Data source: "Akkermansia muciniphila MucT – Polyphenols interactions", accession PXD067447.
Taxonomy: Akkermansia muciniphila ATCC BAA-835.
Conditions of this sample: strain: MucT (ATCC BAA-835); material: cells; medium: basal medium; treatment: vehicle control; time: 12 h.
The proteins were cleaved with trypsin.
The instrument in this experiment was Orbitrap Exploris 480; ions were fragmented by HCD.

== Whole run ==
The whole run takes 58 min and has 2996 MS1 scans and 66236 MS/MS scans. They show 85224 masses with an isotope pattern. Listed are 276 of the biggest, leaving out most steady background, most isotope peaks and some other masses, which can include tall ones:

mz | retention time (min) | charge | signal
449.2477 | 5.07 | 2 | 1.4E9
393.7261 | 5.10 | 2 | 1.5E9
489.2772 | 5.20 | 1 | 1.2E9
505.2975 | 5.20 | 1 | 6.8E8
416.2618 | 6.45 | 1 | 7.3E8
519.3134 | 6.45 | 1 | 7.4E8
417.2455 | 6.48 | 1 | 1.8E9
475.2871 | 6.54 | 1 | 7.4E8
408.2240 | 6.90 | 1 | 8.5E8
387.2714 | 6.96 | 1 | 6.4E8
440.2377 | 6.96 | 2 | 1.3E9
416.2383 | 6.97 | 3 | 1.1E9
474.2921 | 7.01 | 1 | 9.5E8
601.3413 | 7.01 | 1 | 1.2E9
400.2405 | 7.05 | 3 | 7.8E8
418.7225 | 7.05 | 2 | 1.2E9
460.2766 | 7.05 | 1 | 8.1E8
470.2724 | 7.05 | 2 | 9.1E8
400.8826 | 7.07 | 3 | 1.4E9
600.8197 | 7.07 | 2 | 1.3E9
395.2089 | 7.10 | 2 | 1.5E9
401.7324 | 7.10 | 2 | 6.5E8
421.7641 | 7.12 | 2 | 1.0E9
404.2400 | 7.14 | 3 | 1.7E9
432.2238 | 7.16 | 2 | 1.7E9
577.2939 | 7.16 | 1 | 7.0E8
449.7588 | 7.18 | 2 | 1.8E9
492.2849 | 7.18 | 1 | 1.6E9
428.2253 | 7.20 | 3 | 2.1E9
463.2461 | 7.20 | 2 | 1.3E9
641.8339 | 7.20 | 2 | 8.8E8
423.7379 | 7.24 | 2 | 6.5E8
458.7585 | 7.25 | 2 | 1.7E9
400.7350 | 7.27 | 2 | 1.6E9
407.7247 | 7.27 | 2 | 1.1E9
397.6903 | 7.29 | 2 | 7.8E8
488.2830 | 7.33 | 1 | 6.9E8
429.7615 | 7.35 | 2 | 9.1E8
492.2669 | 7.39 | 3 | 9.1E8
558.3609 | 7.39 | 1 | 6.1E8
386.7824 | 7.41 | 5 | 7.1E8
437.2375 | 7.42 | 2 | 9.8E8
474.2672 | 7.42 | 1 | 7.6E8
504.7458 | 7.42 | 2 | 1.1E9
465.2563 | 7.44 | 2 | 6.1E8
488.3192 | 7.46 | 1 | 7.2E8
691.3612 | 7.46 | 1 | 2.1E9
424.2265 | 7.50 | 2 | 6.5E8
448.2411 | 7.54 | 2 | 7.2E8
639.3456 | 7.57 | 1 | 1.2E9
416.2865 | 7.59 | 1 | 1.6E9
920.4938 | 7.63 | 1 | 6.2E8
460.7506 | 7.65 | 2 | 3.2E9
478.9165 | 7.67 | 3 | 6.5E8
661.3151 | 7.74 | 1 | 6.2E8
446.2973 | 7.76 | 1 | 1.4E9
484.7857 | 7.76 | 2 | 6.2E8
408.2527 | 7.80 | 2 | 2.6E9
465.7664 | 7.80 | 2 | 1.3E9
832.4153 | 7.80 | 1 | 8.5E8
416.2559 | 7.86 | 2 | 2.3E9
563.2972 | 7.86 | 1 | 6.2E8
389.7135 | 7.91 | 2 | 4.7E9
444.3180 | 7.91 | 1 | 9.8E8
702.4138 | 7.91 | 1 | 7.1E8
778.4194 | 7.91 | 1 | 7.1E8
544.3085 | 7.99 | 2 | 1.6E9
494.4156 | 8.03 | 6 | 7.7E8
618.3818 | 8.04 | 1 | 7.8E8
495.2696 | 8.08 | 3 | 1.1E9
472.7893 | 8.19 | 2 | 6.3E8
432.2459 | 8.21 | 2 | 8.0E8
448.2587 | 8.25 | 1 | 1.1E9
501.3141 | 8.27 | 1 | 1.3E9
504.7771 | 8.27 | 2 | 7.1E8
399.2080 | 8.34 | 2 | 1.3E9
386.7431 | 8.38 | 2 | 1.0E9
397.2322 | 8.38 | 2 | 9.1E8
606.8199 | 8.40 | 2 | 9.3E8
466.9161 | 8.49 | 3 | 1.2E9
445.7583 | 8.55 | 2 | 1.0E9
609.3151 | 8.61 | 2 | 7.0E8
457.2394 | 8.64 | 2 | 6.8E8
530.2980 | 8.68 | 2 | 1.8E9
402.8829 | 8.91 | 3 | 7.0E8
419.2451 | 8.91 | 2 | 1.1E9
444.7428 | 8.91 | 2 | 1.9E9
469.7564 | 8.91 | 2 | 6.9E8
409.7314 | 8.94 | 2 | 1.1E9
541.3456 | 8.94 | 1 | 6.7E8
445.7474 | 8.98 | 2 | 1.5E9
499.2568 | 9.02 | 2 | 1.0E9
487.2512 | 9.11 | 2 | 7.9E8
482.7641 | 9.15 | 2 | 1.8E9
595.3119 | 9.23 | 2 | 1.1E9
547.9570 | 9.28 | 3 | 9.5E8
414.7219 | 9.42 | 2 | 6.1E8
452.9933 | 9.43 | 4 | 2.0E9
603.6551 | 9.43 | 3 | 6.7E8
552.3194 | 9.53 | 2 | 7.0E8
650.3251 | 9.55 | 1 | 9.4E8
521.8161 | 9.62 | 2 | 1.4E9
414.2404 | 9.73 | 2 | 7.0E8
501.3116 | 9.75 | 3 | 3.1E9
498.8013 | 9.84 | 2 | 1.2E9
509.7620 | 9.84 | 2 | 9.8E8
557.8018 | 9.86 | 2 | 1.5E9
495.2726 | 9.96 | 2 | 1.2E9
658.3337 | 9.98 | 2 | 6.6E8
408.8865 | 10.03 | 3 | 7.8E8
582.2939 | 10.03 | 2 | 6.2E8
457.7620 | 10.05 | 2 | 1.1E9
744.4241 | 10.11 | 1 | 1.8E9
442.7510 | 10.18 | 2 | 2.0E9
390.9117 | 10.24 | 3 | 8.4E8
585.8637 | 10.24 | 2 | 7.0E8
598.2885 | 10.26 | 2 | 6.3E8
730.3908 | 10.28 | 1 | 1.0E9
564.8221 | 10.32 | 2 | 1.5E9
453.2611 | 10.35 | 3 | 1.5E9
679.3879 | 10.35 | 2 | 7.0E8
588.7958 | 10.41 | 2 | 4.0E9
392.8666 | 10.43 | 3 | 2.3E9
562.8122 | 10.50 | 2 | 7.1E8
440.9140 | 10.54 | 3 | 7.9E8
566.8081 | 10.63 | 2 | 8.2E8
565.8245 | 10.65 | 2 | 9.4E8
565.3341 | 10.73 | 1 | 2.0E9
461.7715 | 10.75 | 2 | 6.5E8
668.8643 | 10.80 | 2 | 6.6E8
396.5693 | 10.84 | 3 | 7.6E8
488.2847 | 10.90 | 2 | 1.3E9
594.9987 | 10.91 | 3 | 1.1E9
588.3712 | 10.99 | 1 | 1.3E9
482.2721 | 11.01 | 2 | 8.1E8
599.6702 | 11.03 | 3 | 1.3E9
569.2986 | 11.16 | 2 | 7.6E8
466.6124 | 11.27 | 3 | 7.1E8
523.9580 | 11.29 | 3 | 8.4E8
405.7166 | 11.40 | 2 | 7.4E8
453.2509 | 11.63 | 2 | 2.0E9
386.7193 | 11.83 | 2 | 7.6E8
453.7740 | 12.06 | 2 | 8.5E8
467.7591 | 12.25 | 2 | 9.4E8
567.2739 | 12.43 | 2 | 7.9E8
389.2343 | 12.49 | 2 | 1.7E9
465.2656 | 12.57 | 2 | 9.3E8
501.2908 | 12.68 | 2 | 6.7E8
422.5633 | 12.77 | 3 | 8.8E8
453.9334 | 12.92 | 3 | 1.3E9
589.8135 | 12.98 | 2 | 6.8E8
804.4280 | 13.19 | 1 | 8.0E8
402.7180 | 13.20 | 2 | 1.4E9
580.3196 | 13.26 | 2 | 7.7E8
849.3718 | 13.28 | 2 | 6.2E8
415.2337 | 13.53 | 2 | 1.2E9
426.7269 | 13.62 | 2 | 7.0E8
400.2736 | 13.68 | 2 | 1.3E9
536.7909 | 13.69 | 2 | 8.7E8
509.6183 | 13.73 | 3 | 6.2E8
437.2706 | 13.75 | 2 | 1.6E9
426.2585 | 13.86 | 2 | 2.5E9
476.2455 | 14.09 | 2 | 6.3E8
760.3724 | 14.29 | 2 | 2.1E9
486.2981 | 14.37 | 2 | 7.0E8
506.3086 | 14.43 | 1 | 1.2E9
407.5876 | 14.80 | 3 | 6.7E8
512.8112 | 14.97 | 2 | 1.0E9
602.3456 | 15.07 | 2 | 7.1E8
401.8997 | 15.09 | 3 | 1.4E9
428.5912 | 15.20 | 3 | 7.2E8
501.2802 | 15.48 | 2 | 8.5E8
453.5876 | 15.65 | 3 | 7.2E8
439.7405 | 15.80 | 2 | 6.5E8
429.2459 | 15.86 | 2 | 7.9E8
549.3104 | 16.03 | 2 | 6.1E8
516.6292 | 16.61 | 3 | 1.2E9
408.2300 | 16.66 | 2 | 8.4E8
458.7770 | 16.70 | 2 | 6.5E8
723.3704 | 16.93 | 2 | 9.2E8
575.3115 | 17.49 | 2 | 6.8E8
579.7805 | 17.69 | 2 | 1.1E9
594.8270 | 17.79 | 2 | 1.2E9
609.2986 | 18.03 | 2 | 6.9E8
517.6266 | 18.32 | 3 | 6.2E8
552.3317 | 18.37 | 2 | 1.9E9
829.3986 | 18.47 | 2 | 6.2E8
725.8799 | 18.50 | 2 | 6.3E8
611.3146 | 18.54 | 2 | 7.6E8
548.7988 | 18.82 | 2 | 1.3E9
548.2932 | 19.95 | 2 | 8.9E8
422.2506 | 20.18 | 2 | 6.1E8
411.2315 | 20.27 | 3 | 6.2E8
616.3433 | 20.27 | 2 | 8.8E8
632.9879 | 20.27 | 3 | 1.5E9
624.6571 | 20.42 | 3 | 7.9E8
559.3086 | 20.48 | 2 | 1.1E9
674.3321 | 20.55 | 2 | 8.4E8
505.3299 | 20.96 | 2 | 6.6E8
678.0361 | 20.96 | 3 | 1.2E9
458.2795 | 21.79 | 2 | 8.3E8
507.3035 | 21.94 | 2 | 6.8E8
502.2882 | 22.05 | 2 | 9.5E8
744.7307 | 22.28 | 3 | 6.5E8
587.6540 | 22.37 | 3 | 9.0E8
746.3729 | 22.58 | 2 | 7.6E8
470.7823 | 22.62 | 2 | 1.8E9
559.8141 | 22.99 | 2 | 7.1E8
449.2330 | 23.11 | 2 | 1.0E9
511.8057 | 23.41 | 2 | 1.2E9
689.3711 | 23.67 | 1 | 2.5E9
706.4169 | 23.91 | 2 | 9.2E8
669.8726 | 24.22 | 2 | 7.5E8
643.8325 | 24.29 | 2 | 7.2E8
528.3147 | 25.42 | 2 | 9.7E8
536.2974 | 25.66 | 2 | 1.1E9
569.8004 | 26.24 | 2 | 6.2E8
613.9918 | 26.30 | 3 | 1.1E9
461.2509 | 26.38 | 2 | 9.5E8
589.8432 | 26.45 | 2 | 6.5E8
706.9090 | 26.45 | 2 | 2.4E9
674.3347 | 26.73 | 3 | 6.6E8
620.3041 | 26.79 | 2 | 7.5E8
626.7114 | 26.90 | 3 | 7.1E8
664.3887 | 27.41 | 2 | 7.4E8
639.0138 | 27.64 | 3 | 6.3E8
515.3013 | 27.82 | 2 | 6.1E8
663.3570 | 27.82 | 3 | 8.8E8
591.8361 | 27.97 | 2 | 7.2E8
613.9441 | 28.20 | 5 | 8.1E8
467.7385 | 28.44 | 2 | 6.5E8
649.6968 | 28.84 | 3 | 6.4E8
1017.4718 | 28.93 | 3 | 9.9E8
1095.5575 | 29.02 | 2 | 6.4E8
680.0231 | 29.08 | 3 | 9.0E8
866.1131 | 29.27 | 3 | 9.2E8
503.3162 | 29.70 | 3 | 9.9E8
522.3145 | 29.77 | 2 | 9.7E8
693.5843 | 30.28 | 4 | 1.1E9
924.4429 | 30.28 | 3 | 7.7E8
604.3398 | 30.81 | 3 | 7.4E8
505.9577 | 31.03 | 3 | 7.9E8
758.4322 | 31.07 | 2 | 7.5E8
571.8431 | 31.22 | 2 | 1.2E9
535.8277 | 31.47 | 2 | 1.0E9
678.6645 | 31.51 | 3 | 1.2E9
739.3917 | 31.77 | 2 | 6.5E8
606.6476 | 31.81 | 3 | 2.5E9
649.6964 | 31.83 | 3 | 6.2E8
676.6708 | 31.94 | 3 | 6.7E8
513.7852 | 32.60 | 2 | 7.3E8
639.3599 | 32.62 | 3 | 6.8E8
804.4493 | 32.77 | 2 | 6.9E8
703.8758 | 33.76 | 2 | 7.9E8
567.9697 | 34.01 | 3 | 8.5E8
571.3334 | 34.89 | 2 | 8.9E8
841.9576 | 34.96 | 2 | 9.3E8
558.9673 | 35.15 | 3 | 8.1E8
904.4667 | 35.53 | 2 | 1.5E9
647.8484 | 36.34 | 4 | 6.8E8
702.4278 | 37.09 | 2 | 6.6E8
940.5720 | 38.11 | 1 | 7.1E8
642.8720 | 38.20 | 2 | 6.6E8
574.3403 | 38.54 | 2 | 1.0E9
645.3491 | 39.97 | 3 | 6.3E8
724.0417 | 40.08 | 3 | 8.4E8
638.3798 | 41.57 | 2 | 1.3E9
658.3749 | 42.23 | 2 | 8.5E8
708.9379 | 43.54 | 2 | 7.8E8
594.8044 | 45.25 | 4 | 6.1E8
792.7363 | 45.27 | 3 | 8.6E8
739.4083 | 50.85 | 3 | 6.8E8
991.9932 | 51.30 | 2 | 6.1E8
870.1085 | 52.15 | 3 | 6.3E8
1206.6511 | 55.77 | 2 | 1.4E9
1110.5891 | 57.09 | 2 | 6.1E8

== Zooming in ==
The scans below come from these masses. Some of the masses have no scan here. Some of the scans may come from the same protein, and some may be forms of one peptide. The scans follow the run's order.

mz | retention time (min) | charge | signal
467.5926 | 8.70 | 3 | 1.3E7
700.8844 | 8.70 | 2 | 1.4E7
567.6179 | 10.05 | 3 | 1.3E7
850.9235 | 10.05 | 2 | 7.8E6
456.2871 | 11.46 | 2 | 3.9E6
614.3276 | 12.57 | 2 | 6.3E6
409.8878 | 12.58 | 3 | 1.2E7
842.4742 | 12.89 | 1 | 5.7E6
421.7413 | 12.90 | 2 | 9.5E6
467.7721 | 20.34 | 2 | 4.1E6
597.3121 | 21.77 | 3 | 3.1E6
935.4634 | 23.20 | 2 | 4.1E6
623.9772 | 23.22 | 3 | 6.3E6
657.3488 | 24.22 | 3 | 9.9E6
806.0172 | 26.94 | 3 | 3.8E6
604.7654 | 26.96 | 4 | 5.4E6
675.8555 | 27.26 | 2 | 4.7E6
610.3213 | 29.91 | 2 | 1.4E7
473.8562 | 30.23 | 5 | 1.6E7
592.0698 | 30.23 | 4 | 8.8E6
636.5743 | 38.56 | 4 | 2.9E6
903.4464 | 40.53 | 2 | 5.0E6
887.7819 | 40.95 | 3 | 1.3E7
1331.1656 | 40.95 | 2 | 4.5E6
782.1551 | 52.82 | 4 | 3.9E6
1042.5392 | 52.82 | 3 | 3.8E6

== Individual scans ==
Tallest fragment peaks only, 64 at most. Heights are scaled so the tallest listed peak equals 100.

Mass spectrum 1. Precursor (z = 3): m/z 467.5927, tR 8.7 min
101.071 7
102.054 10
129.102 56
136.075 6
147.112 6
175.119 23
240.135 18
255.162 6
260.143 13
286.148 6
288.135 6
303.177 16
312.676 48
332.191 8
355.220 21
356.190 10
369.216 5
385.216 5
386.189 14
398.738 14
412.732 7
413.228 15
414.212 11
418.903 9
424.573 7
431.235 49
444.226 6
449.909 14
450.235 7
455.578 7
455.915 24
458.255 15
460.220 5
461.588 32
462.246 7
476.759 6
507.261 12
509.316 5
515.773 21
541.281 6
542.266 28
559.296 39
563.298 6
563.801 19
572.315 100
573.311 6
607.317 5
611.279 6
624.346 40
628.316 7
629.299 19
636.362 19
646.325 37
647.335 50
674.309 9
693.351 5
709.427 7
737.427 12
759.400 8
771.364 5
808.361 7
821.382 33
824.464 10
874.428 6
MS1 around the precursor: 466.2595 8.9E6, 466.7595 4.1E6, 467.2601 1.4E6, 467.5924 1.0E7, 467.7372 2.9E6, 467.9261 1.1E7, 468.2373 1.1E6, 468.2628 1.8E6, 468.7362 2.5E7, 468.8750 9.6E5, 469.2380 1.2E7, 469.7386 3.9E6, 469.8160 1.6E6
Fragment ions: 175.119 is y1, 303.177 is y2, 431.235 is y3, 559.296 is y4, 646.325 is y5, 515.773 is y8(2+), 572.315 is y9(2+), 636.362 is y10(2+), 286.148 is y2-NH3, 414.212 is y3-NH3, 542.266 is y4-NH3, 628.316 is y5-H2O, 629.299 is y5-NH3, 507.261 is y8-NH3(2+), 563.801 is y9-NH3(2+), 240.135 is b2-H2O, 509.316 is b4-H2O, 255.162 is b4-H2O(2+), 624.346 is b5-H2O, 312.676 is b5-H2O(2+), 737.427 is b6-H2O, 369.216 is b6-H2O(2+), 824.464 is b7-H2O, 412.732 is b7-H2O(2+), 413.228 is b7-NH3(2+), 476.759 is b8-H2O(2+), 541.281 is b9-NH3(2+), 102.054 is a1, 461.588 is precursor-H2O(3+), 385.216 is internal-IRD, 101.071 is imm. Q
Best match: EKIRDLSQQQR
Confidence: confident, 99%
Could also be: none close
From: Uncharacterized protein (Amuc_1149, B2UR90)

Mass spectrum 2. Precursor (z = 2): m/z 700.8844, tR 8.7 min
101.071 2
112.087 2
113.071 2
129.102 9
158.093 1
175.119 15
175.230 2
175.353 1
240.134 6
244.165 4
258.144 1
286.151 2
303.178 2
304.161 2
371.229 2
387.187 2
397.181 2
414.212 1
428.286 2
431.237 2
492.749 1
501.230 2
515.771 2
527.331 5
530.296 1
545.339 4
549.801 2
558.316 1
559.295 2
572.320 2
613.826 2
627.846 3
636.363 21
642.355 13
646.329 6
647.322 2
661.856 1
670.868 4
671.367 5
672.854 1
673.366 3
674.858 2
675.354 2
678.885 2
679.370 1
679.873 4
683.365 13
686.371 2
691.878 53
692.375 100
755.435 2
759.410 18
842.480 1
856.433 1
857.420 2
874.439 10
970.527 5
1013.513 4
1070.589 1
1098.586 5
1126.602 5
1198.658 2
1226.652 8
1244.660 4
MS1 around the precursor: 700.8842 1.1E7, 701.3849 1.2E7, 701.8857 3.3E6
The same neutral mass as scan 1, in a different charge state and at about the same time. The peaks in common include that scan's y1, y2, y3, y4, y5, y8(2+), y9(2+) and y10(2+).
Fragment ions: 175.119 is y1, 303.178 is y2, 431.237 is y3, 559.295 is y4, 646.329 is y5, 759.410 is y6, 874.439 is y7, 515.771 is y8(2+), 572.320 is y9(2+), 636.363 is y10(2+), 258.144 is b2, 371.229 is b3, 527.331 is b4, 642.355 is b5, 755.435 is b6, 842.480 is b7, 970.527 is b8, 1098.586 is b9, 549.801 is b9(2+), 1226.652 is b10, 613.826 is b10(2+), 158.093 is y1-NH3, 286.151 is y2-NH3, 414.212 is y3-NH3, 856.433 is y7-H2O, 857.420 is y7-NH3, 1013.513 is y8-NH3, 1126.602 is y9-NH3, 627.846 is y10-NH3(2+), 240.134 is b2-H2O, 1070.589 is a9, 1198.658 is a10, 691.878 is precursor-H2O(2+), 692.375 is precursor-NH3(2+), 101.071 is imm. Q, 112.087 is imm. R-NH3
Best match: EKIRDLSQQQR
Confidence: confident, 99%
Could also be: none close
From: Uncharacterized protein (Amuc_1149, B2UR90)

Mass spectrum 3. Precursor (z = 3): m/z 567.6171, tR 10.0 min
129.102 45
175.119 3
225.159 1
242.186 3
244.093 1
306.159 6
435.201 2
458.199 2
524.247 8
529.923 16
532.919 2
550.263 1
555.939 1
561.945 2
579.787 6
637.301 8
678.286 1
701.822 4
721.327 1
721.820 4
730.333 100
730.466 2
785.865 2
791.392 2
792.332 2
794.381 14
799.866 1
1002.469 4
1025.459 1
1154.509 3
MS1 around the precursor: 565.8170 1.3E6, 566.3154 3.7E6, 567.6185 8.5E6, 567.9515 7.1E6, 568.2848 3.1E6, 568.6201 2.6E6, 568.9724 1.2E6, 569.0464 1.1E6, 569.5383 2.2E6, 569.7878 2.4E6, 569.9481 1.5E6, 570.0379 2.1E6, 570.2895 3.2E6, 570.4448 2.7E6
Fragment ions: 175.119 is y1, 306.159 is y2, 435.201 is y3, 678.286 is y5, 792.332 is y6, 1002.469 is y8, 579.787 is y9(2+), 637.301 is y10(2+), 701.822 is y11(2+), 730.333 is y12(2+), 794.381 is y13(2+), 529.923 is y13(3+), 242.186 is b2, 721.327 is y12-H2O(2+), 721.820 is y12-NH3(2+), 785.865 is y13-NH3(2+), 225.159 is b2-NH3, 561.945 is precursor-NH3(3+), 244.093 is internal-NE, 458.199 is internal-GEDR
Best match: LKGEDRPINNEEMR
Confidence: confident, 99%
Could also be: none close
From: Bifunctional protein HldE (hldE, B2UNE1)

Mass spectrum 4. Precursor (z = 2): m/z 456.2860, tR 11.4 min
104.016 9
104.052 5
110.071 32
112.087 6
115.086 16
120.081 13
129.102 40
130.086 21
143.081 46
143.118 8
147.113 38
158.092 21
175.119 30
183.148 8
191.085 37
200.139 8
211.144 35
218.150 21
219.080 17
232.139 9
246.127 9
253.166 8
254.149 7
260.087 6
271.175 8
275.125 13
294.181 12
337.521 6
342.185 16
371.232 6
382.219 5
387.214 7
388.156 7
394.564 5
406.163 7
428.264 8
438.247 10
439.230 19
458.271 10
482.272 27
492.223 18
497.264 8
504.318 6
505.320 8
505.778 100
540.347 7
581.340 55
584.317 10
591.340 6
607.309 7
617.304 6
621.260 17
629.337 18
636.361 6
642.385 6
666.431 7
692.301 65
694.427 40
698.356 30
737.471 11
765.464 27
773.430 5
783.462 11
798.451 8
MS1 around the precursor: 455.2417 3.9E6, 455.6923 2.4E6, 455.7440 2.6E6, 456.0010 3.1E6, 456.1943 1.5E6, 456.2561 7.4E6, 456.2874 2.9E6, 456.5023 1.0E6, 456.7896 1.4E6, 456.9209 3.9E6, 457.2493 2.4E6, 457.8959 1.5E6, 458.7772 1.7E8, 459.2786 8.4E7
Fragment ions: 147.113 is y1, 218.150 is y2, 642.385 is y6, 482.272 is b4, 581.340 is b5, 694.427 is b6, 765.464 is b7, 129.102 is y1-H2O, 130.086 is y1-NH3, 200.139 is y2-H2O, 253.166 is b2-NH3, 666.431 is a6, 737.471 is a7, 112.087 is imm. R-NH3
Best match: LRPDVIAK
Confidence: confident, 99%
Could also be: none close
From: Bifunctional protein HldE (hldE, B2UNE1)

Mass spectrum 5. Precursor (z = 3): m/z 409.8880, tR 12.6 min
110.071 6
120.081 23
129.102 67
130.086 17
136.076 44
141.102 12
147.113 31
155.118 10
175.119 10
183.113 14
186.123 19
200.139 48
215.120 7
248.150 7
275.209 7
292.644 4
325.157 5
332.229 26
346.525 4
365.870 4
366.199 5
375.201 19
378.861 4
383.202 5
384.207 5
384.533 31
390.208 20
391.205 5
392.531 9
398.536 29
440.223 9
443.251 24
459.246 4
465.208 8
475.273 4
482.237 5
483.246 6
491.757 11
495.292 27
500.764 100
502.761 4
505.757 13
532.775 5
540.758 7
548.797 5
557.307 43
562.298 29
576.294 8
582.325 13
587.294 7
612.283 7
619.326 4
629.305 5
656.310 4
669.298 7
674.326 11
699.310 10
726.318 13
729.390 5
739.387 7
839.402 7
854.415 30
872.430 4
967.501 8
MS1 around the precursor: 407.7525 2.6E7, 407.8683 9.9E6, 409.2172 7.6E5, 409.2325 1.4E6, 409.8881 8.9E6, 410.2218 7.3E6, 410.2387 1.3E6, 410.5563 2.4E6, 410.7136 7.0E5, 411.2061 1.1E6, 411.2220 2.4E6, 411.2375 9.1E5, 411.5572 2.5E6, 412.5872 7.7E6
Fragment ions: 147.113 is y1, 275.209 is y2, 332.229 is y3, 495.292 is y4, 248.150 is y4(2+), 582.325 is y5, 729.390 is y6, 443.251 is y7(2+), 500.764 is y8(2+), 557.307 is y9(2+), 129.102 is y1-H2O, 130.086 is y1-NH3, 491.757 is y8-H2O(2+), 548.797 is y9-NH3(2+), 482.237 is b4-NH3, 629.305 is b5-NH3, 200.139 is a2, 186.123 is internal-GK, 120.081 is imm. F, 136.076 is imm. Y
Best match: NLDRFSYGKK
Confidence: confident, 99%
Could also be: none close
From: Uncharacterized protein (Amuc_1149, B2UR90)

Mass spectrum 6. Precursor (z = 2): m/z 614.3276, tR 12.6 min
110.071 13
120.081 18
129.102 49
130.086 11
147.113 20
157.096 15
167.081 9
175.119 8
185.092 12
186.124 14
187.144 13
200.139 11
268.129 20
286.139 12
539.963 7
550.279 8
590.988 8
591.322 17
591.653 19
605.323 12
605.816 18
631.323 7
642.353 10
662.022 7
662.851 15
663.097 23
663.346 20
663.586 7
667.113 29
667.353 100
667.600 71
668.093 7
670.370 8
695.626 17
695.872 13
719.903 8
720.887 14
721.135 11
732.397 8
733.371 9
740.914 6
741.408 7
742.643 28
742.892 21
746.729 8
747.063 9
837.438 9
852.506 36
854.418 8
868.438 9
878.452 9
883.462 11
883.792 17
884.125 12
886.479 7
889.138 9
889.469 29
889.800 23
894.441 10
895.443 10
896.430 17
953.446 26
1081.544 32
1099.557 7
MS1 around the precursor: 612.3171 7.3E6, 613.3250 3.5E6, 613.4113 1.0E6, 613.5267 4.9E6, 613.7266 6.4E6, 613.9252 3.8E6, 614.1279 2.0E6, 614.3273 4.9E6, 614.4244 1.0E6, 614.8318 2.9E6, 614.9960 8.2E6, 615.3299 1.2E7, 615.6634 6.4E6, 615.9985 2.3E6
Fragment ions: 147.113 is y1, 733.371 is b6, 896.430 is b7, 953.446 is b8, 1081.544 is b9, 129.102 is y1-H2O, 130.086 is y1-NH3, 200.139 is a2, 868.438 is a7, 605.323 is precursor-H2O(2+), 605.816 is precursor-NH3(2+), 120.081 is imm. F
Best match: NLDRFSYGKK
Confidence: fairly confident, 90%
Could also be: none close
From: Uncharacterized protein (Amuc_1149, B2UR90)

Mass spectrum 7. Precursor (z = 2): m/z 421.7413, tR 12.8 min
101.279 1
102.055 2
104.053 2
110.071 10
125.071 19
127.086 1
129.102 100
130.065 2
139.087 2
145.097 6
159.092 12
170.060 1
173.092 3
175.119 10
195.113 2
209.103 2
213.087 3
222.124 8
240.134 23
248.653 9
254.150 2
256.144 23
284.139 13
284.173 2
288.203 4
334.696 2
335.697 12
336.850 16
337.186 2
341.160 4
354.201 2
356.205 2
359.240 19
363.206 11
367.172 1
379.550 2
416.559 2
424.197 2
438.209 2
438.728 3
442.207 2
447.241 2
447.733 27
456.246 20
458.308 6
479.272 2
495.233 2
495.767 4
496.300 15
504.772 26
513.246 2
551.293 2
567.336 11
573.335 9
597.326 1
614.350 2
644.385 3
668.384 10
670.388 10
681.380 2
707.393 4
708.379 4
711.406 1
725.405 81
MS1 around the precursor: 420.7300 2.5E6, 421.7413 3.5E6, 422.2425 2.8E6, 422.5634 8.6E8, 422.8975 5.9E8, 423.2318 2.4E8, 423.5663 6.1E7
Fragment ions: 175.119 is y1, 359.240 is y3, 458.308 is y4, 573.335 is y5, 670.388 is y6, 335.697 is y6(2+), 173.092 is b2, 597.326 is b6, 145.097 is a2
Best match: TAPDVIAR
Confidence: fairly confident, 90%
Could also be: none close
From: Bifunctional protein HldE (hldE, B2UNE1)
Probably co-isolated: EKPWGTAHALR (3+, m/z 422.56): 288.203 is y2, 496.300 is y4, 567.336 is y5, 668.384 is y6, 725.405 is y7

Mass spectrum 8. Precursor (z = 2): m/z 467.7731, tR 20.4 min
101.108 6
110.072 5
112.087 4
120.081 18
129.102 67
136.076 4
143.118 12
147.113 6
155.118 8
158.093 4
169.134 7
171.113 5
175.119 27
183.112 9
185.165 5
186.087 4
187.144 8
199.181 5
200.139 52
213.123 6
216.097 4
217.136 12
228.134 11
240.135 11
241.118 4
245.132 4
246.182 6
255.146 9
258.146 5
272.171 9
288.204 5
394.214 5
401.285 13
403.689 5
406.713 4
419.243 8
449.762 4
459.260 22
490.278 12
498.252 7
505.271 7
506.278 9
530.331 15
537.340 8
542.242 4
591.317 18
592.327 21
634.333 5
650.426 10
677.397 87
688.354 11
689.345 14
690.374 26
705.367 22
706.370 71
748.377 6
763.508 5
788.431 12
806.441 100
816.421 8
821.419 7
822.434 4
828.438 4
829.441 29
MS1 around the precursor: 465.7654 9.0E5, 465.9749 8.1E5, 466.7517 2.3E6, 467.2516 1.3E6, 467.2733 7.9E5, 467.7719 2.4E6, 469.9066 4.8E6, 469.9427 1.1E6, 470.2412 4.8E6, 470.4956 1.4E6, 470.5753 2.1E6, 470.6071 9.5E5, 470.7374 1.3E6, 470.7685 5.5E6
Fragment ions: 175.119 is y1, 288.204 is y2, 401.285 is y3, 530.331 is y4, 677.397 is y5, 806.441 is y6, 258.146 is b2, 158.093 is y1-NH3, 788.431 is y6-H2O, 240.135 is b2-H2O, 241.118 is b2-NH3, 101.108 is a1, 459.260 is precursor-NH3(2+), 112.087 is imm. R-NH3, 120.081 is imm. F
Best match: KEFELIR
Confidence: confident, 99%
Could also be: none close
From: Uncharacterized protein (Amuc_1149, B2UR90)

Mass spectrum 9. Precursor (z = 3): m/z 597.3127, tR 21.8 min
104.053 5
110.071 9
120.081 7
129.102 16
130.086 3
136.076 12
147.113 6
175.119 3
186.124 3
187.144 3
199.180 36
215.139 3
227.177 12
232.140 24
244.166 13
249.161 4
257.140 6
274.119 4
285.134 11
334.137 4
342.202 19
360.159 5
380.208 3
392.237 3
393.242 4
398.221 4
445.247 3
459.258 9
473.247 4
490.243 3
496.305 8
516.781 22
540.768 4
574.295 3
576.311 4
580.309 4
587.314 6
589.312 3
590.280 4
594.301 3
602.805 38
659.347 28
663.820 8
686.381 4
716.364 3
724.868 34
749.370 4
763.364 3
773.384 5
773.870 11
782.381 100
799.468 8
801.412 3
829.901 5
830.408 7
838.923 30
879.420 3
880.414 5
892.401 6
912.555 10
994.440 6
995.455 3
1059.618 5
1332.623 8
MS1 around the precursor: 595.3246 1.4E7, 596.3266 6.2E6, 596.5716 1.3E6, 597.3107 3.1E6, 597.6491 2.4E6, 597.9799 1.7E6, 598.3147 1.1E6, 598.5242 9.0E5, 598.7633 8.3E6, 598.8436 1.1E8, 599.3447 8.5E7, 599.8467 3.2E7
Fragment ions: 175.119 is y1, 232.140 is y2, 589.312 is y5, 516.781 is y9(2+), 574.295 is y10(2+), 602.805 is y11(2+), 659.347 is y12(2+), 724.868 is y13(2+), 782.381 is y14(2+), 838.923 is y15(2+), 227.177 is b2, 342.202 is b3, 473.247 is b4, 773.384 is y14-H2O(2+), 773.870 is y14-NH3(2+), 830.408 is y15-NH3(2+), 199.180 is a2, 445.247 is a4, 360.159 is internal-LDM, 104.053 is imm. M
Best match: ILDMIGDSSIRKNDGR
Confidence: confident, 99%
Could also be: none close
From: Uncharacterized protein (Amuc_1149, B2UR90)

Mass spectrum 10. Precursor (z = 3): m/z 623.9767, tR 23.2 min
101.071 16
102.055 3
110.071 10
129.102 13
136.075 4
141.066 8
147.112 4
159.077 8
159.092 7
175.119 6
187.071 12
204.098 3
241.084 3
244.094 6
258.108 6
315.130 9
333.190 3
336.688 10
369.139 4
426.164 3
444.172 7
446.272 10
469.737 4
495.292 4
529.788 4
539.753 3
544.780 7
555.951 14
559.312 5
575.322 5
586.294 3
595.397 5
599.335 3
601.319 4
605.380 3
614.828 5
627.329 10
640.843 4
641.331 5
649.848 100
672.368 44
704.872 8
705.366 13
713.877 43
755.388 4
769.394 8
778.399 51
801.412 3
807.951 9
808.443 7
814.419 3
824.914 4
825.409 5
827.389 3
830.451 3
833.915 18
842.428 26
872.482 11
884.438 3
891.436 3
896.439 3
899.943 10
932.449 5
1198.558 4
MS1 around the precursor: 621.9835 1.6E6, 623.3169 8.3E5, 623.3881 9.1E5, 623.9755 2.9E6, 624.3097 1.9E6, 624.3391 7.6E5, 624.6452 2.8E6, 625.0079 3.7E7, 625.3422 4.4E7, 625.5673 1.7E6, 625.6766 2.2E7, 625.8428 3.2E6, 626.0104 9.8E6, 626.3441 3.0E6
Fragment ions: 175.119 is y1, 333.190 is y3, 446.272 is y4, 672.368 is y6, 336.688 is y6(2+), 801.412 is y7, 932.449 is y8, 544.780 is y9(2+), 601.319 is y10(2+), 649.848 is y11(2+), 713.877 is y12(2+), 778.399 is y13(2+), 842.428 is y14(2+), 899.943 is y15(2+), 187.071 is b2, 315.130 is b3, 444.172 is b4, 469.737 is b8(2+), 1198.558 is b10, 640.843 is y11-H2O(2+), 641.331 is y11-NH3(2+), 704.872 is y12-H2O(2+), 705.366 is y12-NH3(2+), 769.394 is y13-H2O(2+), 833.915 is y14-NH3(2+), 891.436 is y15-NH3(2+), 426.164 is b4-H2O, 159.077 is a2, 244.094 is internal-DQ, 258.108 is internal-QE, 627.329 is internal-PLRME, 101.071 is imm. Q, 102.055 is imm. E
Best match: ADQEQPLRMEPELASR
Confidence: confident, 99%
Could also be: none close
From: Bifunctional protein HldE (hldE, B2UNE1)

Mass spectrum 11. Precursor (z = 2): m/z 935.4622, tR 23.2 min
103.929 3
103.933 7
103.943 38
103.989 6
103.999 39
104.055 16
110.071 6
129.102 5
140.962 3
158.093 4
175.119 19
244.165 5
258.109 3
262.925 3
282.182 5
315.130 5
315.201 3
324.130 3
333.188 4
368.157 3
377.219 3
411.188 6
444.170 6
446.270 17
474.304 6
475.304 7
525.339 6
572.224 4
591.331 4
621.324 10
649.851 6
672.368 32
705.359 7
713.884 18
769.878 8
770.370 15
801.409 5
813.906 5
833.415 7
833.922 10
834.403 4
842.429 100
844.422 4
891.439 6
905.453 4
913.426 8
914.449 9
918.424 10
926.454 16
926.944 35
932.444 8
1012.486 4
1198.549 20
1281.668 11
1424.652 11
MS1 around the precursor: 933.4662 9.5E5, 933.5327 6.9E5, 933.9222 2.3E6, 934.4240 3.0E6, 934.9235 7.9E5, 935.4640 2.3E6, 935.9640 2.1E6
The same neutral mass as scan 10, in a different charge state and at about the same time. Shared peaks include that scan's y3, y4, y6, y7, y8, y11(2+), y12(2+) and y14(2+).
Fragment ions: 175.119 is y1, 333.188 is y3, 446.270 is y4, 672.368 is y6, 801.409 is y7, 932.444 is y8, 649.851 is y11(2+), 713.884 is y12(2+), 842.429 is y14(2+), 315.130 is b3, 444.170 is b4, 572.224 is b5, 1198.549 is b10, 1424.652 is b12, 158.093 is y1-NH3, 914.449 is y8-H2O, 1281.668 is y11-NH3, 705.359 is y12-NH3(2+), 769.878 is y13-NH3(2+), 833.415 is y14-H2O(2+), 833.922 is y14-NH3(2+), 891.439 is y15-NH3(2+), 926.454 is precursor-H2O(2+), 926.944 is precursor-NH3(2+), 258.109 is internal-QE, 104.055 is imm. M
Best match: ADQEQPLRMEPELASR
Confidence: confident, 99%
Could also be: none close
From: Bifunctional protein HldE (hldE, B2UNE1)

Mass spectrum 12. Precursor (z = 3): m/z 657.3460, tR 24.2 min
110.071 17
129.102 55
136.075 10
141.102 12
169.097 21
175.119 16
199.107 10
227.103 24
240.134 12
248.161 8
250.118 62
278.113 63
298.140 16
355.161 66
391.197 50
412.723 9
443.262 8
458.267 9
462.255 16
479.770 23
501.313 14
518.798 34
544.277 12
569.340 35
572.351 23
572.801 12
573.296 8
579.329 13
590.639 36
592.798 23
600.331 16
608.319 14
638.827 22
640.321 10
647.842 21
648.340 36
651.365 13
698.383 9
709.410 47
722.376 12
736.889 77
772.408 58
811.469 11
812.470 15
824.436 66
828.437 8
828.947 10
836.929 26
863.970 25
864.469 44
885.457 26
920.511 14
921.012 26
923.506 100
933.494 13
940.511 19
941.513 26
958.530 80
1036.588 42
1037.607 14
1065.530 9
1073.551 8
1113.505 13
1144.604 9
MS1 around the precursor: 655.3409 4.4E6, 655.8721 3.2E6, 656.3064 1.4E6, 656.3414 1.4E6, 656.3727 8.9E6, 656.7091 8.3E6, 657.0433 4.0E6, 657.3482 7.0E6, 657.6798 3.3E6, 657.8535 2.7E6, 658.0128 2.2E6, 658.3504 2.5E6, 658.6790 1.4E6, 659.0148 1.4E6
Fragment ions: 175.119 is y1, 638.827 is y10(2+), 736.889 is y12(2+), 772.408 is y13(2+), 836.929 is y14(2+), 885.457 is y15(2+), 590.639 is y15(3+), 647.842 is b12(2+)
Best match: ISPEAPVPIMKMDRETR
Confidence: fairly confident, 90%
Could also be: none close
From: Bifunctional protein HldE (hldE, B2UNE1)
Probably co-isolated: KLALVHDHIEIEPSPIR (3+, m/z 656.38): 569.340 is y5, 698.383 is y6, 811.469 is y7, 940.511 is y8

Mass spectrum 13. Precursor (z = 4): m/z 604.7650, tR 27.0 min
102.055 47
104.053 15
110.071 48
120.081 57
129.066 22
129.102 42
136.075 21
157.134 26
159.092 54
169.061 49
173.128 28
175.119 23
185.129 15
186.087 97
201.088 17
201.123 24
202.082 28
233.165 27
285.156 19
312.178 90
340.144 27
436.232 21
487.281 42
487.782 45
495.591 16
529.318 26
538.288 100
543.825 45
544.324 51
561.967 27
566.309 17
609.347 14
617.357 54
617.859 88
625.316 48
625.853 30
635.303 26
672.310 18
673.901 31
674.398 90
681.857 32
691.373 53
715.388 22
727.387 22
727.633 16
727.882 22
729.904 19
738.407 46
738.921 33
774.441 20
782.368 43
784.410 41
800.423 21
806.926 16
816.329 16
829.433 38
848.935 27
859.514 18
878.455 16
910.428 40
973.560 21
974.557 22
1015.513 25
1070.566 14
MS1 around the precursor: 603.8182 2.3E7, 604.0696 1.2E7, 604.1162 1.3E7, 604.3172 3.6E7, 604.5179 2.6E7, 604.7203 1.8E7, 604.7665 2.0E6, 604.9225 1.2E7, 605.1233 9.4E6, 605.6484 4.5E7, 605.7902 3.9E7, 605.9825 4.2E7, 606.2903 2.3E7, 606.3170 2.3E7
Fragment ions: 175.119 is y1, 436.232 is y3, 816.329 is y13(2+), 672.310 is b7, 102.055 is imm. E, 104.053 is imm. M, 110.071 is imm. H, 120.081 is imm. F, 136.075 is imm. Y, 159.092 is imm. W
Best match: SGRGQEGLSMDHWSSDSYFNR
Confidence: tentative, 60%
Could also be: none close
From: Uncharacterized protein (Amuc_1149, B2UR90), if the peptide is right
Probably co-isolated: GQVTPVHVYTSGDEAELFLNGKSQGVRK (5+, m/z 604.12): 186.087 is b2, 285.156 is b3, 674.398 is y6, 859.514 is y8, 973.560 is y9

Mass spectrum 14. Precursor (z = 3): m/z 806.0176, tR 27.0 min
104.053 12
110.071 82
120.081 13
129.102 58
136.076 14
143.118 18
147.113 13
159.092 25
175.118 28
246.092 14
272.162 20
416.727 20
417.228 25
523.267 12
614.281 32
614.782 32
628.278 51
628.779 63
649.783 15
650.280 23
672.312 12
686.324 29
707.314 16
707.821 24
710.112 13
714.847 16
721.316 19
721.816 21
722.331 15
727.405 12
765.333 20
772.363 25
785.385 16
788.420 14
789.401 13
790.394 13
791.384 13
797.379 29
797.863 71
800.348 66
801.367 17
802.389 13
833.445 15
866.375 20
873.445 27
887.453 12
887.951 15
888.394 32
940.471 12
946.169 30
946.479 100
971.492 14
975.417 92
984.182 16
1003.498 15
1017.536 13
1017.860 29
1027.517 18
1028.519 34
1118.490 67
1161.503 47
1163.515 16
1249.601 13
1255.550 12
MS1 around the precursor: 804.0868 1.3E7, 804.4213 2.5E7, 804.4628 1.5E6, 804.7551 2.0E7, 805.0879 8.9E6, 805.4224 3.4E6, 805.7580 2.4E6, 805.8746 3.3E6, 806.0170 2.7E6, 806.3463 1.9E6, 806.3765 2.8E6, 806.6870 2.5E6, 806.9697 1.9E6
Fragment ions: 175.118 is y1, 686.324 is y5, 801.367 is y6, 888.394 is y7, 975.417 is y8, 1161.503 is y9, 649.783 is y10(2+), 672.312 is b7, 785.385 is b8, 1118.490 is b11, 1255.550 is b12, 628.278 is b12(2+), 721.316 is b13(2+), 800.348 is precursor-NH3(3+), 104.053 is imm. M, 110.071 is imm. H, 120.081 is imm. F, 136.076 is imm. Y, 159.092 is imm. W, 628.779 is b12(2+) 13C, 650.280 is y10(2+) 13C, 721.816 is b13(2+) 13C
Best match: SGRGQEGLSMDHWSSDSYFNR
Confidence: fairly confident, 90%
Could also be: none close
From: Uncharacterized protein (Amuc_1149, B2UR90)

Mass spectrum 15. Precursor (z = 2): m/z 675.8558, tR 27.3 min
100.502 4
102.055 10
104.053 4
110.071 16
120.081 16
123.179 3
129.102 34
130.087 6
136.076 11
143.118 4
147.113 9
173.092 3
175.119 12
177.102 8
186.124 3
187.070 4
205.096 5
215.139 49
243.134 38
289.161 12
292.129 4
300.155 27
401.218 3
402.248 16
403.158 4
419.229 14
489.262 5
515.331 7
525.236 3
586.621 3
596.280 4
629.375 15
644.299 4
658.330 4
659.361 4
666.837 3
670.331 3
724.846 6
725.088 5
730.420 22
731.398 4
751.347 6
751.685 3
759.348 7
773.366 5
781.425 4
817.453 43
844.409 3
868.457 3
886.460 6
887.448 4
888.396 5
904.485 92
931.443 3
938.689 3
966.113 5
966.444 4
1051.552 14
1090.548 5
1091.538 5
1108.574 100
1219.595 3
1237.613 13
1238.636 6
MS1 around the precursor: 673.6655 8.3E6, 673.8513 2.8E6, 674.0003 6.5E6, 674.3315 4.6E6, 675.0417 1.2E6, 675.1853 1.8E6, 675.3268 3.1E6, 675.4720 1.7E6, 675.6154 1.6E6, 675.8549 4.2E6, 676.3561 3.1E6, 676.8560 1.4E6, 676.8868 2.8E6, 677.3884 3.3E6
Fragment ions: 175.119 is y1, 289.161 is y2, 402.248 is y3, 515.331 is y4, 629.375 is y5, 730.420 is y6, 817.453 is y7, 904.485 is y8, 1051.552 is y9, 1108.574 is y10, 1237.613 is y11, 243.134 is b2, 300.155 is b3, 1091.538 is y10-NH3, 1219.595 is y11-H2O, 931.443 is b9-H2O, 215.139 is a2, 177.102 is internal-GF-CO, 187.070 is internal-EG, 205.096 is internal-GF, 292.129 is internal-GFS, 102.055 is imm. E, 120.081 is imm. F
Best match: LEGFSSTNIINR
Confidence: confident, 99%
Could also be: none close
From: Bifunctional protein HldE (hldE, B2UNE1)

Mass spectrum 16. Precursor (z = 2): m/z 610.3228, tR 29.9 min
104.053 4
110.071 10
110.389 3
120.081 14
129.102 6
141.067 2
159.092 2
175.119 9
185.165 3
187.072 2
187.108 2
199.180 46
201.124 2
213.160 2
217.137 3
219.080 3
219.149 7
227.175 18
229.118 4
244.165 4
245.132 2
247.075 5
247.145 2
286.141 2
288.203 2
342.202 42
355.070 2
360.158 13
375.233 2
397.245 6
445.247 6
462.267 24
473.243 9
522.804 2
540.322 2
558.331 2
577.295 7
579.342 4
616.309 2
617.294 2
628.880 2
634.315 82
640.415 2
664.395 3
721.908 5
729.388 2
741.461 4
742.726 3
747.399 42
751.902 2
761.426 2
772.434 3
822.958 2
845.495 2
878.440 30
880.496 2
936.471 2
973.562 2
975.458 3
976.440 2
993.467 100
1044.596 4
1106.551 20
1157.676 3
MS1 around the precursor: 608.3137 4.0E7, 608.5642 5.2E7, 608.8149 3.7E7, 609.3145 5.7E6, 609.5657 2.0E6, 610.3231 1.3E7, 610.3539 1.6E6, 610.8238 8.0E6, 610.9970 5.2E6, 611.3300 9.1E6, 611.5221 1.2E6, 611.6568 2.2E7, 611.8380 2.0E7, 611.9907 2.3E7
Relative to scan 9, this peptide measures about 570.29 Da lighter. The peaks in common include scan 9's b2, b3, b4 and y1.
Fragment ions: 175.119 is y1, 288.203 is y2, 375.233 is y3, 462.267 is y4, 577.295 is y5, 634.315 is y6, 747.399 is y7, 878.440 is y8, 993.467 is y9, 1106.551 is y10, 227.175 is b2, 342.202 is b3, 473.243 is b4, 616.309 is y6-H2O, 617.294 is y6-NH3, 729.388 is y7-H2O, 975.458 is y9-H2O, 976.440 is y9-NH3, 199.180 is a2, 445.247 is a4, 201.124 is internal-SI, 217.137 is internal-MI-CO, 219.080 is internal-DM-CO, 229.118 is internal-LD, 245.132 is internal-MI, 247.075 is internal-DM, 286.141 is internal-IGD, 360.158 is internal-LDM, 104.053 is imm. M
Best match: ILDMIGDSSIR
Confidence: confident, 99%
Could also be: none close
From: Uncharacterized protein (Amuc_1149, B2UR90)

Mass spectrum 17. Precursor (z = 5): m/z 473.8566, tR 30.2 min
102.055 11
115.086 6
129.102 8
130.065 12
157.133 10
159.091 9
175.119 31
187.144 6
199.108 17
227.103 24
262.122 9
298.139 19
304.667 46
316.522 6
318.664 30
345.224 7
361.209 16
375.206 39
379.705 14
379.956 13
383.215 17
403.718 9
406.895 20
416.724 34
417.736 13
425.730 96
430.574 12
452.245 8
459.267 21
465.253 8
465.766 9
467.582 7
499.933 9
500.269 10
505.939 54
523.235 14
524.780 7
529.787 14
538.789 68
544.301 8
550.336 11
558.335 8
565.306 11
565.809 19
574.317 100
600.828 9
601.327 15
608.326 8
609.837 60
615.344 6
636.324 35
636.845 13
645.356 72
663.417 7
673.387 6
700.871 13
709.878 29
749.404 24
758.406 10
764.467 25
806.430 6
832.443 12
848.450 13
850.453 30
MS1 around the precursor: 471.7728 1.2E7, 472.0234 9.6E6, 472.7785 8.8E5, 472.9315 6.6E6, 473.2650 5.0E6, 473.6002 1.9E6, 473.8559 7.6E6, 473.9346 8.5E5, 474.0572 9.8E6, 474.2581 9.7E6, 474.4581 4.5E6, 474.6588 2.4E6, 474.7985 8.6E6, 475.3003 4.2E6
Fragment ions: 175.119 is y1, 417.736 is y6(2+), 316.522 is y7(3+), 574.317 is y9(2+), 383.215 is y9(3+), 609.837 is y10(2+), 406.895 is y10(3+), 645.356 is y11(2+), 430.574 is y11(3+), 709.878 is y12(2+), 758.406 is y13(2+), 505.939 is y13(3+), 523.235 is b4, 262.122 is b4(2+), 636.324 is b5, 318.664 is b5(2+), 749.404 is b6, 375.206 is b6(2+), 850.453 is b7, 425.730 is b7(2+), 465.766 is y7-NH3(2+), 565.809 is y9-NH3(2+), 600.828 is y10-H2O(2+), 601.327 is y10-NH3(2+), 636.845 is y11-NH3(2+), 700.871 is y12-H2O(2+), 832.443 is b7-H2O, 416.724 is b7-H2O(2+), 465.253 is b8-H2O(2+), 608.326 is a5, 199.108 is internal-TP, 227.103 is internal-PE, 298.139 is internal-PEA, 102.055 is imm. E
Best match: HRDNILTPEAAAELAERFRR
Confidence: confident, 99%
Could also be: none close
From: Bifunctional protein HldE (hldE, B2UNE1)

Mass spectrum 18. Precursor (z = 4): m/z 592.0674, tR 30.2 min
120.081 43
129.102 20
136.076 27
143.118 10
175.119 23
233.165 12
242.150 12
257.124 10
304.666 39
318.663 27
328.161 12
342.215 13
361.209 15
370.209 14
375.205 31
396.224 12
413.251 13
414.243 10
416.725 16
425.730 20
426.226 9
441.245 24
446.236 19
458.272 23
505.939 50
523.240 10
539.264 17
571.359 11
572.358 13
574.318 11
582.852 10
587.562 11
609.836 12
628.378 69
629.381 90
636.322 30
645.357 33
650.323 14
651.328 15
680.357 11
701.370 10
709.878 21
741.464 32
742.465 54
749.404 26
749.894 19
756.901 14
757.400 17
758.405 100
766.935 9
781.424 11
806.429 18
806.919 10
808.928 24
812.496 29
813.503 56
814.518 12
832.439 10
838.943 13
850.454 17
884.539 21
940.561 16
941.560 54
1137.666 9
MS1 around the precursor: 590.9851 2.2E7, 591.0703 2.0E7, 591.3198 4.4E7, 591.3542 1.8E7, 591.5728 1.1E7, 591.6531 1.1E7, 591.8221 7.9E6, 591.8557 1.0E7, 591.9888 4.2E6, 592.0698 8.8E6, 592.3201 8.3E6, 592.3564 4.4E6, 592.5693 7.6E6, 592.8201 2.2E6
Same neutral mass as scan 17, at another charge and at about the same time. Recurring here: that scan's b7(2+), y1, y9(2+), y10(2+), y11(2+), y12(2+), y13(2+) and y13(3+).
Fragment ions: 175.119 is y1, 574.318 is y9(2+), 609.836 is y10(2+), 645.357 is y11(2+), 709.878 is y12(2+), 758.405 is y13(2+), 505.939 is y13(3+), 808.928 is y14(2+), 523.240 is b4, 636.322 is b5, 318.663 is b5(2+), 749.404 is b6, 375.205 is b6(2+), 850.454 is b7, 425.730 is b7(2+), 701.370 is y12-NH3(2+), 749.894 is y13-NH3(2+), 832.439 is b7-H2O, 416.725 is b7-H2O(2+), 587.562 is precursor-H2O(4+), 120.081 is imm. F
Best match: HRDNILTPEAAAELAERFRR
Confidence: fairly confident, 90%
Could also be: none close
From: Bifunctional protein HldE (hldE, B2UNE1)
Probably co-isolated: GALGAALGISPVR (2+, m/z 591.35): 242.150 is b3, 370.209 is b5, 441.245 is b6, 458.272 is y4, 571.359 is y5, 628.378 is y6, 741.464 is y7, 812.496 is y8, 940.561 is y10

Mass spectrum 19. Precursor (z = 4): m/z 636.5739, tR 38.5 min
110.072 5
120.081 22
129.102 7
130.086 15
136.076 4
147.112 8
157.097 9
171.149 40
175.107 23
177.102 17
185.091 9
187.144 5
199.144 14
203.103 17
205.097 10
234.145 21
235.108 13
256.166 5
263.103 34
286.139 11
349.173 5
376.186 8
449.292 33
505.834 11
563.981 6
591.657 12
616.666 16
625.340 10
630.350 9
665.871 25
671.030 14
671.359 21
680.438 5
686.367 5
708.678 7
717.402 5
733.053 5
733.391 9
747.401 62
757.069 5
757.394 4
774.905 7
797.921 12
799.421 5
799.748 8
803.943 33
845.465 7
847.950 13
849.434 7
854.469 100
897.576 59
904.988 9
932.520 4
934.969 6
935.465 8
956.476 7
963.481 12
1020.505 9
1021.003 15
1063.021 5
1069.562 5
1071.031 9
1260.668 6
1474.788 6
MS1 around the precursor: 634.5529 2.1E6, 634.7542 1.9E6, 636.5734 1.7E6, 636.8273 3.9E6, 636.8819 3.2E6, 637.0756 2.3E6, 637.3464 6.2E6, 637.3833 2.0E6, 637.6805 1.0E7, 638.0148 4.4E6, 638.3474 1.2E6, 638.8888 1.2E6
Fragment ions: 147.112 is y1, 956.476 is y8, 1069.562 is y9, 847.950 is y14(2+), 934.969 is y15(2+), 963.481 is y16(2+), 1020.505 is y17(2+), 1071.031 is y18(2+), 199.144 is b2, 256.166 is b3, 129.102 is y1-H2O, 130.086 is y1-NH3, 171.149 is a2, 110.072 is imm. H, 120.081 is imm. F, 935.465 is y15(2+) 13C, 1021.003 is y17(2+) 13C
Best match: VVGFTNGC[+71.0371]FDLLHLGHLHSFMK
Confidence: tentative, 40%
Could also be: none close
From: Bifunctional protein HldE (hldE, B2UNE1), if the peptide is right

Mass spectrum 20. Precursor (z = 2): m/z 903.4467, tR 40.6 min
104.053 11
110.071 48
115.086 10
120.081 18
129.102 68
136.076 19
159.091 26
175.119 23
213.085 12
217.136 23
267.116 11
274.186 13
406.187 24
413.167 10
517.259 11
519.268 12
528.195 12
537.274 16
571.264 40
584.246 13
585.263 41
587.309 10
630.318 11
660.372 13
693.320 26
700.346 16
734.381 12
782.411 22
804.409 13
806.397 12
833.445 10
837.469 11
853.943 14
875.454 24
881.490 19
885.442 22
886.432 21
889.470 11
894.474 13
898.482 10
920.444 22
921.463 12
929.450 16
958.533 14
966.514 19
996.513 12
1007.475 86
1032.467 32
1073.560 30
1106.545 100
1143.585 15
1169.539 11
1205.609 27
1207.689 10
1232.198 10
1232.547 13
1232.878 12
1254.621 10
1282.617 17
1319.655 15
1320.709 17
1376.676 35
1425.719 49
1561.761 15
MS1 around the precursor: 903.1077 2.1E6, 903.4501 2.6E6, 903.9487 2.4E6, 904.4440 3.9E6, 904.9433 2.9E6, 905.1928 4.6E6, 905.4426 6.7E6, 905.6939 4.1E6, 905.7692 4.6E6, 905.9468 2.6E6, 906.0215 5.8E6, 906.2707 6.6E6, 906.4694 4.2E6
Fragment ions: 175.119 is y1, 406.187 is y3, 519.268 is y4, 693.320 is y6, 806.397 is y7, 920.444 is y8, 1007.475 is y9, 1106.545 is y10, 1205.609 is y11, 1319.655 is y12, 1376.676 is y13, 1561.761 is y16, 700.346 is b8, 886.432 is b10, 584.246 is b7-NH3, 217.136 is a2, 104.053 is imm. M
Best match: MLGGAGNVVSNLCALGC[+71.0371]R
Confidence: leaning, 75%
Could also be: none close
From: Bifunctional protein HldE (hldE, B2UNE1), if the peptide is right

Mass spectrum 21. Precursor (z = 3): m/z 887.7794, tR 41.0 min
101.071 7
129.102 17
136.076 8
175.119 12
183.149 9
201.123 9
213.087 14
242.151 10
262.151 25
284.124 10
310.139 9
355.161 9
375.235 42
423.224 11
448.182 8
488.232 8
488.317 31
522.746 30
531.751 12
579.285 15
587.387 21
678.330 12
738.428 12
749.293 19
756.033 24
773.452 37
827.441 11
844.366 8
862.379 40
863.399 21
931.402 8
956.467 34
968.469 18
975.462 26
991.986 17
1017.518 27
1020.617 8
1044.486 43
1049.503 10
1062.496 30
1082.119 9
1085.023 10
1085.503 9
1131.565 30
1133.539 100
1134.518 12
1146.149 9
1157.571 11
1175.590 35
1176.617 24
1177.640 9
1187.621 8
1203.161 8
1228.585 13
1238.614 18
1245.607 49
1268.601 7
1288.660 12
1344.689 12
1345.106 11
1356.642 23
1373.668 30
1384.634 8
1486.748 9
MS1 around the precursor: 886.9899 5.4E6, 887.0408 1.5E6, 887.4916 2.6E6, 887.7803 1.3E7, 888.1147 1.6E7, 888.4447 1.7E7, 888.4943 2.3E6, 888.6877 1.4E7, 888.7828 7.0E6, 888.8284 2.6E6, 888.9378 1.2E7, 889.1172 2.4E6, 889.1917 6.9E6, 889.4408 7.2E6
Fragment ions: 175.119 is y1, 262.151 is y2, 375.235 is y3, 488.317 is y4, 587.387 is y5, 773.452 is y7, 1017.518 is y9, 1131.565 is y10, 1245.607 is y11, 1373.668 is y12, 1486.748 is y13, 749.293 is b7, 862.379 is b8, 975.462 is b9, 488.232 is b9(2+), 1062.496 is b10, 531.751 is b10(2+), 1288.660 is b12, 1228.585 is y11-NH3, 1356.642 is y12-NH3, 678.330 is y12-H2O(2+), 844.366 is b8-H2O, 1044.486 is b10-H2O, 522.746 is b10-H2O(2+), 1157.571 is b11-H2O, 579.285 is b11-H2O(2+), 201.123 is internal-LS, 242.151 is internal-LQ, 101.071 is imm. Q
Best match: SSSKDEDILSLLQNNEDGEVILSR
Confidence: confident, 99%
Could also be: none close
From: Uncharacterized protein (Amuc_1149, B2UR90)

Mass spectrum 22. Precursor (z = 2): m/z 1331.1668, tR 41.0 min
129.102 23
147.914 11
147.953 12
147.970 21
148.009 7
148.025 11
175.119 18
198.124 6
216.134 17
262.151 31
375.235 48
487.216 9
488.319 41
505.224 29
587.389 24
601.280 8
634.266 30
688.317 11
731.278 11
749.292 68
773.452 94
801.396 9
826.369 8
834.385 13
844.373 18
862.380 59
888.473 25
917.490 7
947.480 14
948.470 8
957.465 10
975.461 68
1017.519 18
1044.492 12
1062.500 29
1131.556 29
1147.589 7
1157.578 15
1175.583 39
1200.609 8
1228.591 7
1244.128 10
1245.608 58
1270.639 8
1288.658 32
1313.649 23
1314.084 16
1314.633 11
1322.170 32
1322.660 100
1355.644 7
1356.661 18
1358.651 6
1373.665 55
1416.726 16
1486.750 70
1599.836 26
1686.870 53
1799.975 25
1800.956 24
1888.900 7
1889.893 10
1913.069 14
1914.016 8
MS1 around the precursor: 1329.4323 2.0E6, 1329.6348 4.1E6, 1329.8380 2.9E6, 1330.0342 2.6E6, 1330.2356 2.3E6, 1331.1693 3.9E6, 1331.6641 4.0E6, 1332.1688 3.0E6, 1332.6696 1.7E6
Same neutral mass as scan 21, at another charge and at about the same time. Recurring here: scan 21's y4, y5, y7, y9, y10, y11, y12 and y13.
Fragment ions: 175.119 is y1, 262.151 is y2, 375.235 is y3, 488.319 is y4, 587.389 is y5, 773.452 is y7, 888.473 is y8, 1017.519 is y9, 1131.556 is y10, 1245.608 is y11, 1373.665 is y12, 1486.750 is y13, 1599.836 is y14, 1686.870 is y15, 1799.975 is y16, 505.224 is b5, 634.266 is b6, 749.292 is b7, 862.380 is b8, 975.461 is b9, 1062.500 is b10, 1175.583 is b11, 1288.658 is b12, 1416.726 is b13, 1888.900 is b17, 1200.609 is b22(2+), 1244.128 is b23(2+), 1228.591 is y11-NH3, 1355.644 is y12-H2O, 1356.661 is y12-NH3, 487.216 is b5-H2O, 731.278 is b7-H2O, 844.373 is b8-H2O, 957.465 is b9-H2O, 1044.492 is b10-H2O, 1157.578 is b11-H2O, 1270.639 is b12-H2O, 834.385 is a8, 1147.589 is a11, 1322.170 is precursor-H2O(2+), 1322.660 is precursor-NH3(2+), 198.124 is internal-SK-H2O, 216.134 is internal-SK, 1889.893 is b17 13C
Best match: SSSKDEDILSLLQNNEDGEVILSR
Confidence: confident, 99%
Could also be: none close
From: Uncharacterized protein (Amuc_1149, B2UR90)

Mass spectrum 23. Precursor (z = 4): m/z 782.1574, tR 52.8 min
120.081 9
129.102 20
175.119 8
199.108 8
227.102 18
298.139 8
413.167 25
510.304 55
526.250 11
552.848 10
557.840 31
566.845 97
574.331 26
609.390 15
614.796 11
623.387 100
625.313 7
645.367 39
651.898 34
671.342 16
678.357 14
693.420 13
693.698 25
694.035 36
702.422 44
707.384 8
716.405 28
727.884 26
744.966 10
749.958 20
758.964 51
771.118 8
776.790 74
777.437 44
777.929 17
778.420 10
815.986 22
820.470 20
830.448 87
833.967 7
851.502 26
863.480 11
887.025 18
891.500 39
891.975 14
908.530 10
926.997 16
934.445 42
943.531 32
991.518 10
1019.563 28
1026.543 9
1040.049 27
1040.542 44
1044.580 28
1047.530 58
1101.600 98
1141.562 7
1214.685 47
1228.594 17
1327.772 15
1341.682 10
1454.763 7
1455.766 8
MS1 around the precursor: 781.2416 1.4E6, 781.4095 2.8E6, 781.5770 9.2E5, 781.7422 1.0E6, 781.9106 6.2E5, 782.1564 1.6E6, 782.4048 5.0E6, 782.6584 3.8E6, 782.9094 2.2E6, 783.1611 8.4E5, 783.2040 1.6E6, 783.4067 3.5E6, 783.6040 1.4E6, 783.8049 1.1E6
Fragment ions: 175.119 is y1, 678.357 is y6, 863.480 is y8, 1026.543 is y9, 1141.562 is y10, 1228.594 is y11, 614.796 is y11(2+), 1341.682 is y12, 671.342 is y12(2+), 1454.763 is y13, 727.884 is y13(2+), 833.967 is y15(2+), 926.997 is y17(2+), 991.518 is y18(2+), 1040.049 is y19(2+), 693.698 is y19(3+), 645.367 is b5, 934.445 is b8, 1047.530 is b9, 298.139 is internal-PEA, 413.167 is internal-PEAD, 526.250 is internal-PEADL, 120.081 is imm. F, 694.035 is y19(3+) 13C, 1040.542 is y19(2+) 13C, 1455.766 is y13 13C
Best match: FLERVDACLPEADLVLLSDYGKGLFEGR
Confidence: confident, 98%
Could also be: none close
From: Bifunctional protein HldE (hldE, B2UNE1)

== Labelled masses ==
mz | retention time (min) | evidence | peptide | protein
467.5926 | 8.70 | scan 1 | EKIRDLSQQQR | Uncharacterized protein (B2UR90)
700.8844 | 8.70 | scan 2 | EKIRDLSQQQR | Uncharacterized protein (B2UR90)
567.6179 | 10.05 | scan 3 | LKGEDRPINNEEMR | hldE
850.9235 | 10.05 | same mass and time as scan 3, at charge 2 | LKGEDRPINNEEMR | hldE
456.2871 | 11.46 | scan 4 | LRPDVIAK | hldE
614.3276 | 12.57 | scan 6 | NLDRFSYGKK | Uncharacterized protein (B2UR90)
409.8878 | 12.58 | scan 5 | NLDRFSYGKK | Uncharacterized protein (B2UR90)
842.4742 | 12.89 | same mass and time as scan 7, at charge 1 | TAPDVIAR | hldE
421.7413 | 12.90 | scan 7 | TAPDVIAR | hldE
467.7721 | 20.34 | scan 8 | KEFELIR | Uncharacterized protein (B2UR90)
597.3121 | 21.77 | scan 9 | ILDMIGDSSIRKNDGR | Uncharacterized protein (B2UR90)
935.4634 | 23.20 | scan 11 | ADQEQPLRMEPELASR | hldE
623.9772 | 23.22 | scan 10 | ADQEQPLRMEPELASR | hldE
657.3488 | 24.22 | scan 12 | ISPEAPVPIMKMDRETR | hldE
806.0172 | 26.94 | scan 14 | SGRGQEGLSMDHWSSDSYFNR | Uncharacterized protein (B2UR90)
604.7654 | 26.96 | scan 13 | SGRGQEGLSMDHWSSDSYFNR (uncertain) | Uncharacterized protein (B2UR90), if the peptide is right
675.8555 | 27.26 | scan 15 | LEGFSSTNIINR | hldE
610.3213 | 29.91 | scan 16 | ILDMIGDSSIR | Uncharacterized protein (B2UR90)
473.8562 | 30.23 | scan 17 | HRDNILTPEAAAELAERFRR | hldE
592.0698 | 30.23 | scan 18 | HRDNILTPEAAAELAERFRR | hldE
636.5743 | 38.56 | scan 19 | VVGFTNGC[+71.0371]FDLLHLGHLHSFMK (only a guess) | hldE, if the peptide is right
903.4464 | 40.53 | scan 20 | MLGGAGNVVSNLCALGC[+71.0371]R (uncertain) | hldE, if the peptide is right
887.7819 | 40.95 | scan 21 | SSSKDEDILSLLQNNEDGEVILSR | Uncharacterized protein (B2UR90)
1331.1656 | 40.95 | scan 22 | SSSKDEDILSLLQNNEDGEVILSR | Uncharacterized protein (B2UR90)
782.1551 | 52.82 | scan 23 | FLERVDACLPEADLVLLSDYGKGLFEGR | hldE
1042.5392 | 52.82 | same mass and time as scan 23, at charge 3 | FLERVDACLPEADLVLLSDYGKGLFEGR | hldE

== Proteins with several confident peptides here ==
- Scans 1, 2, 5, 6, 8, 9, 14, 16, 21 and 22: 7 peptides of Uncharacterized protein (Amuc_1149, B2UR90). These scans cover residues 28-38, 57-84, 92-115 and 165-190 of its 192 residues. Scan 13 may belong here too.
- Scans 3, 4, 7, 10, 11, 12, 15, 17, 18 and 23: 8 peptides of Bifunctional protein HldE (hldE, B2UNE1). These scans cover residues 35-51, 122-173, 339-358, 404-417, 445-452 and 479-490 of its 496 residues. Scans 19 and 20 may belong here too.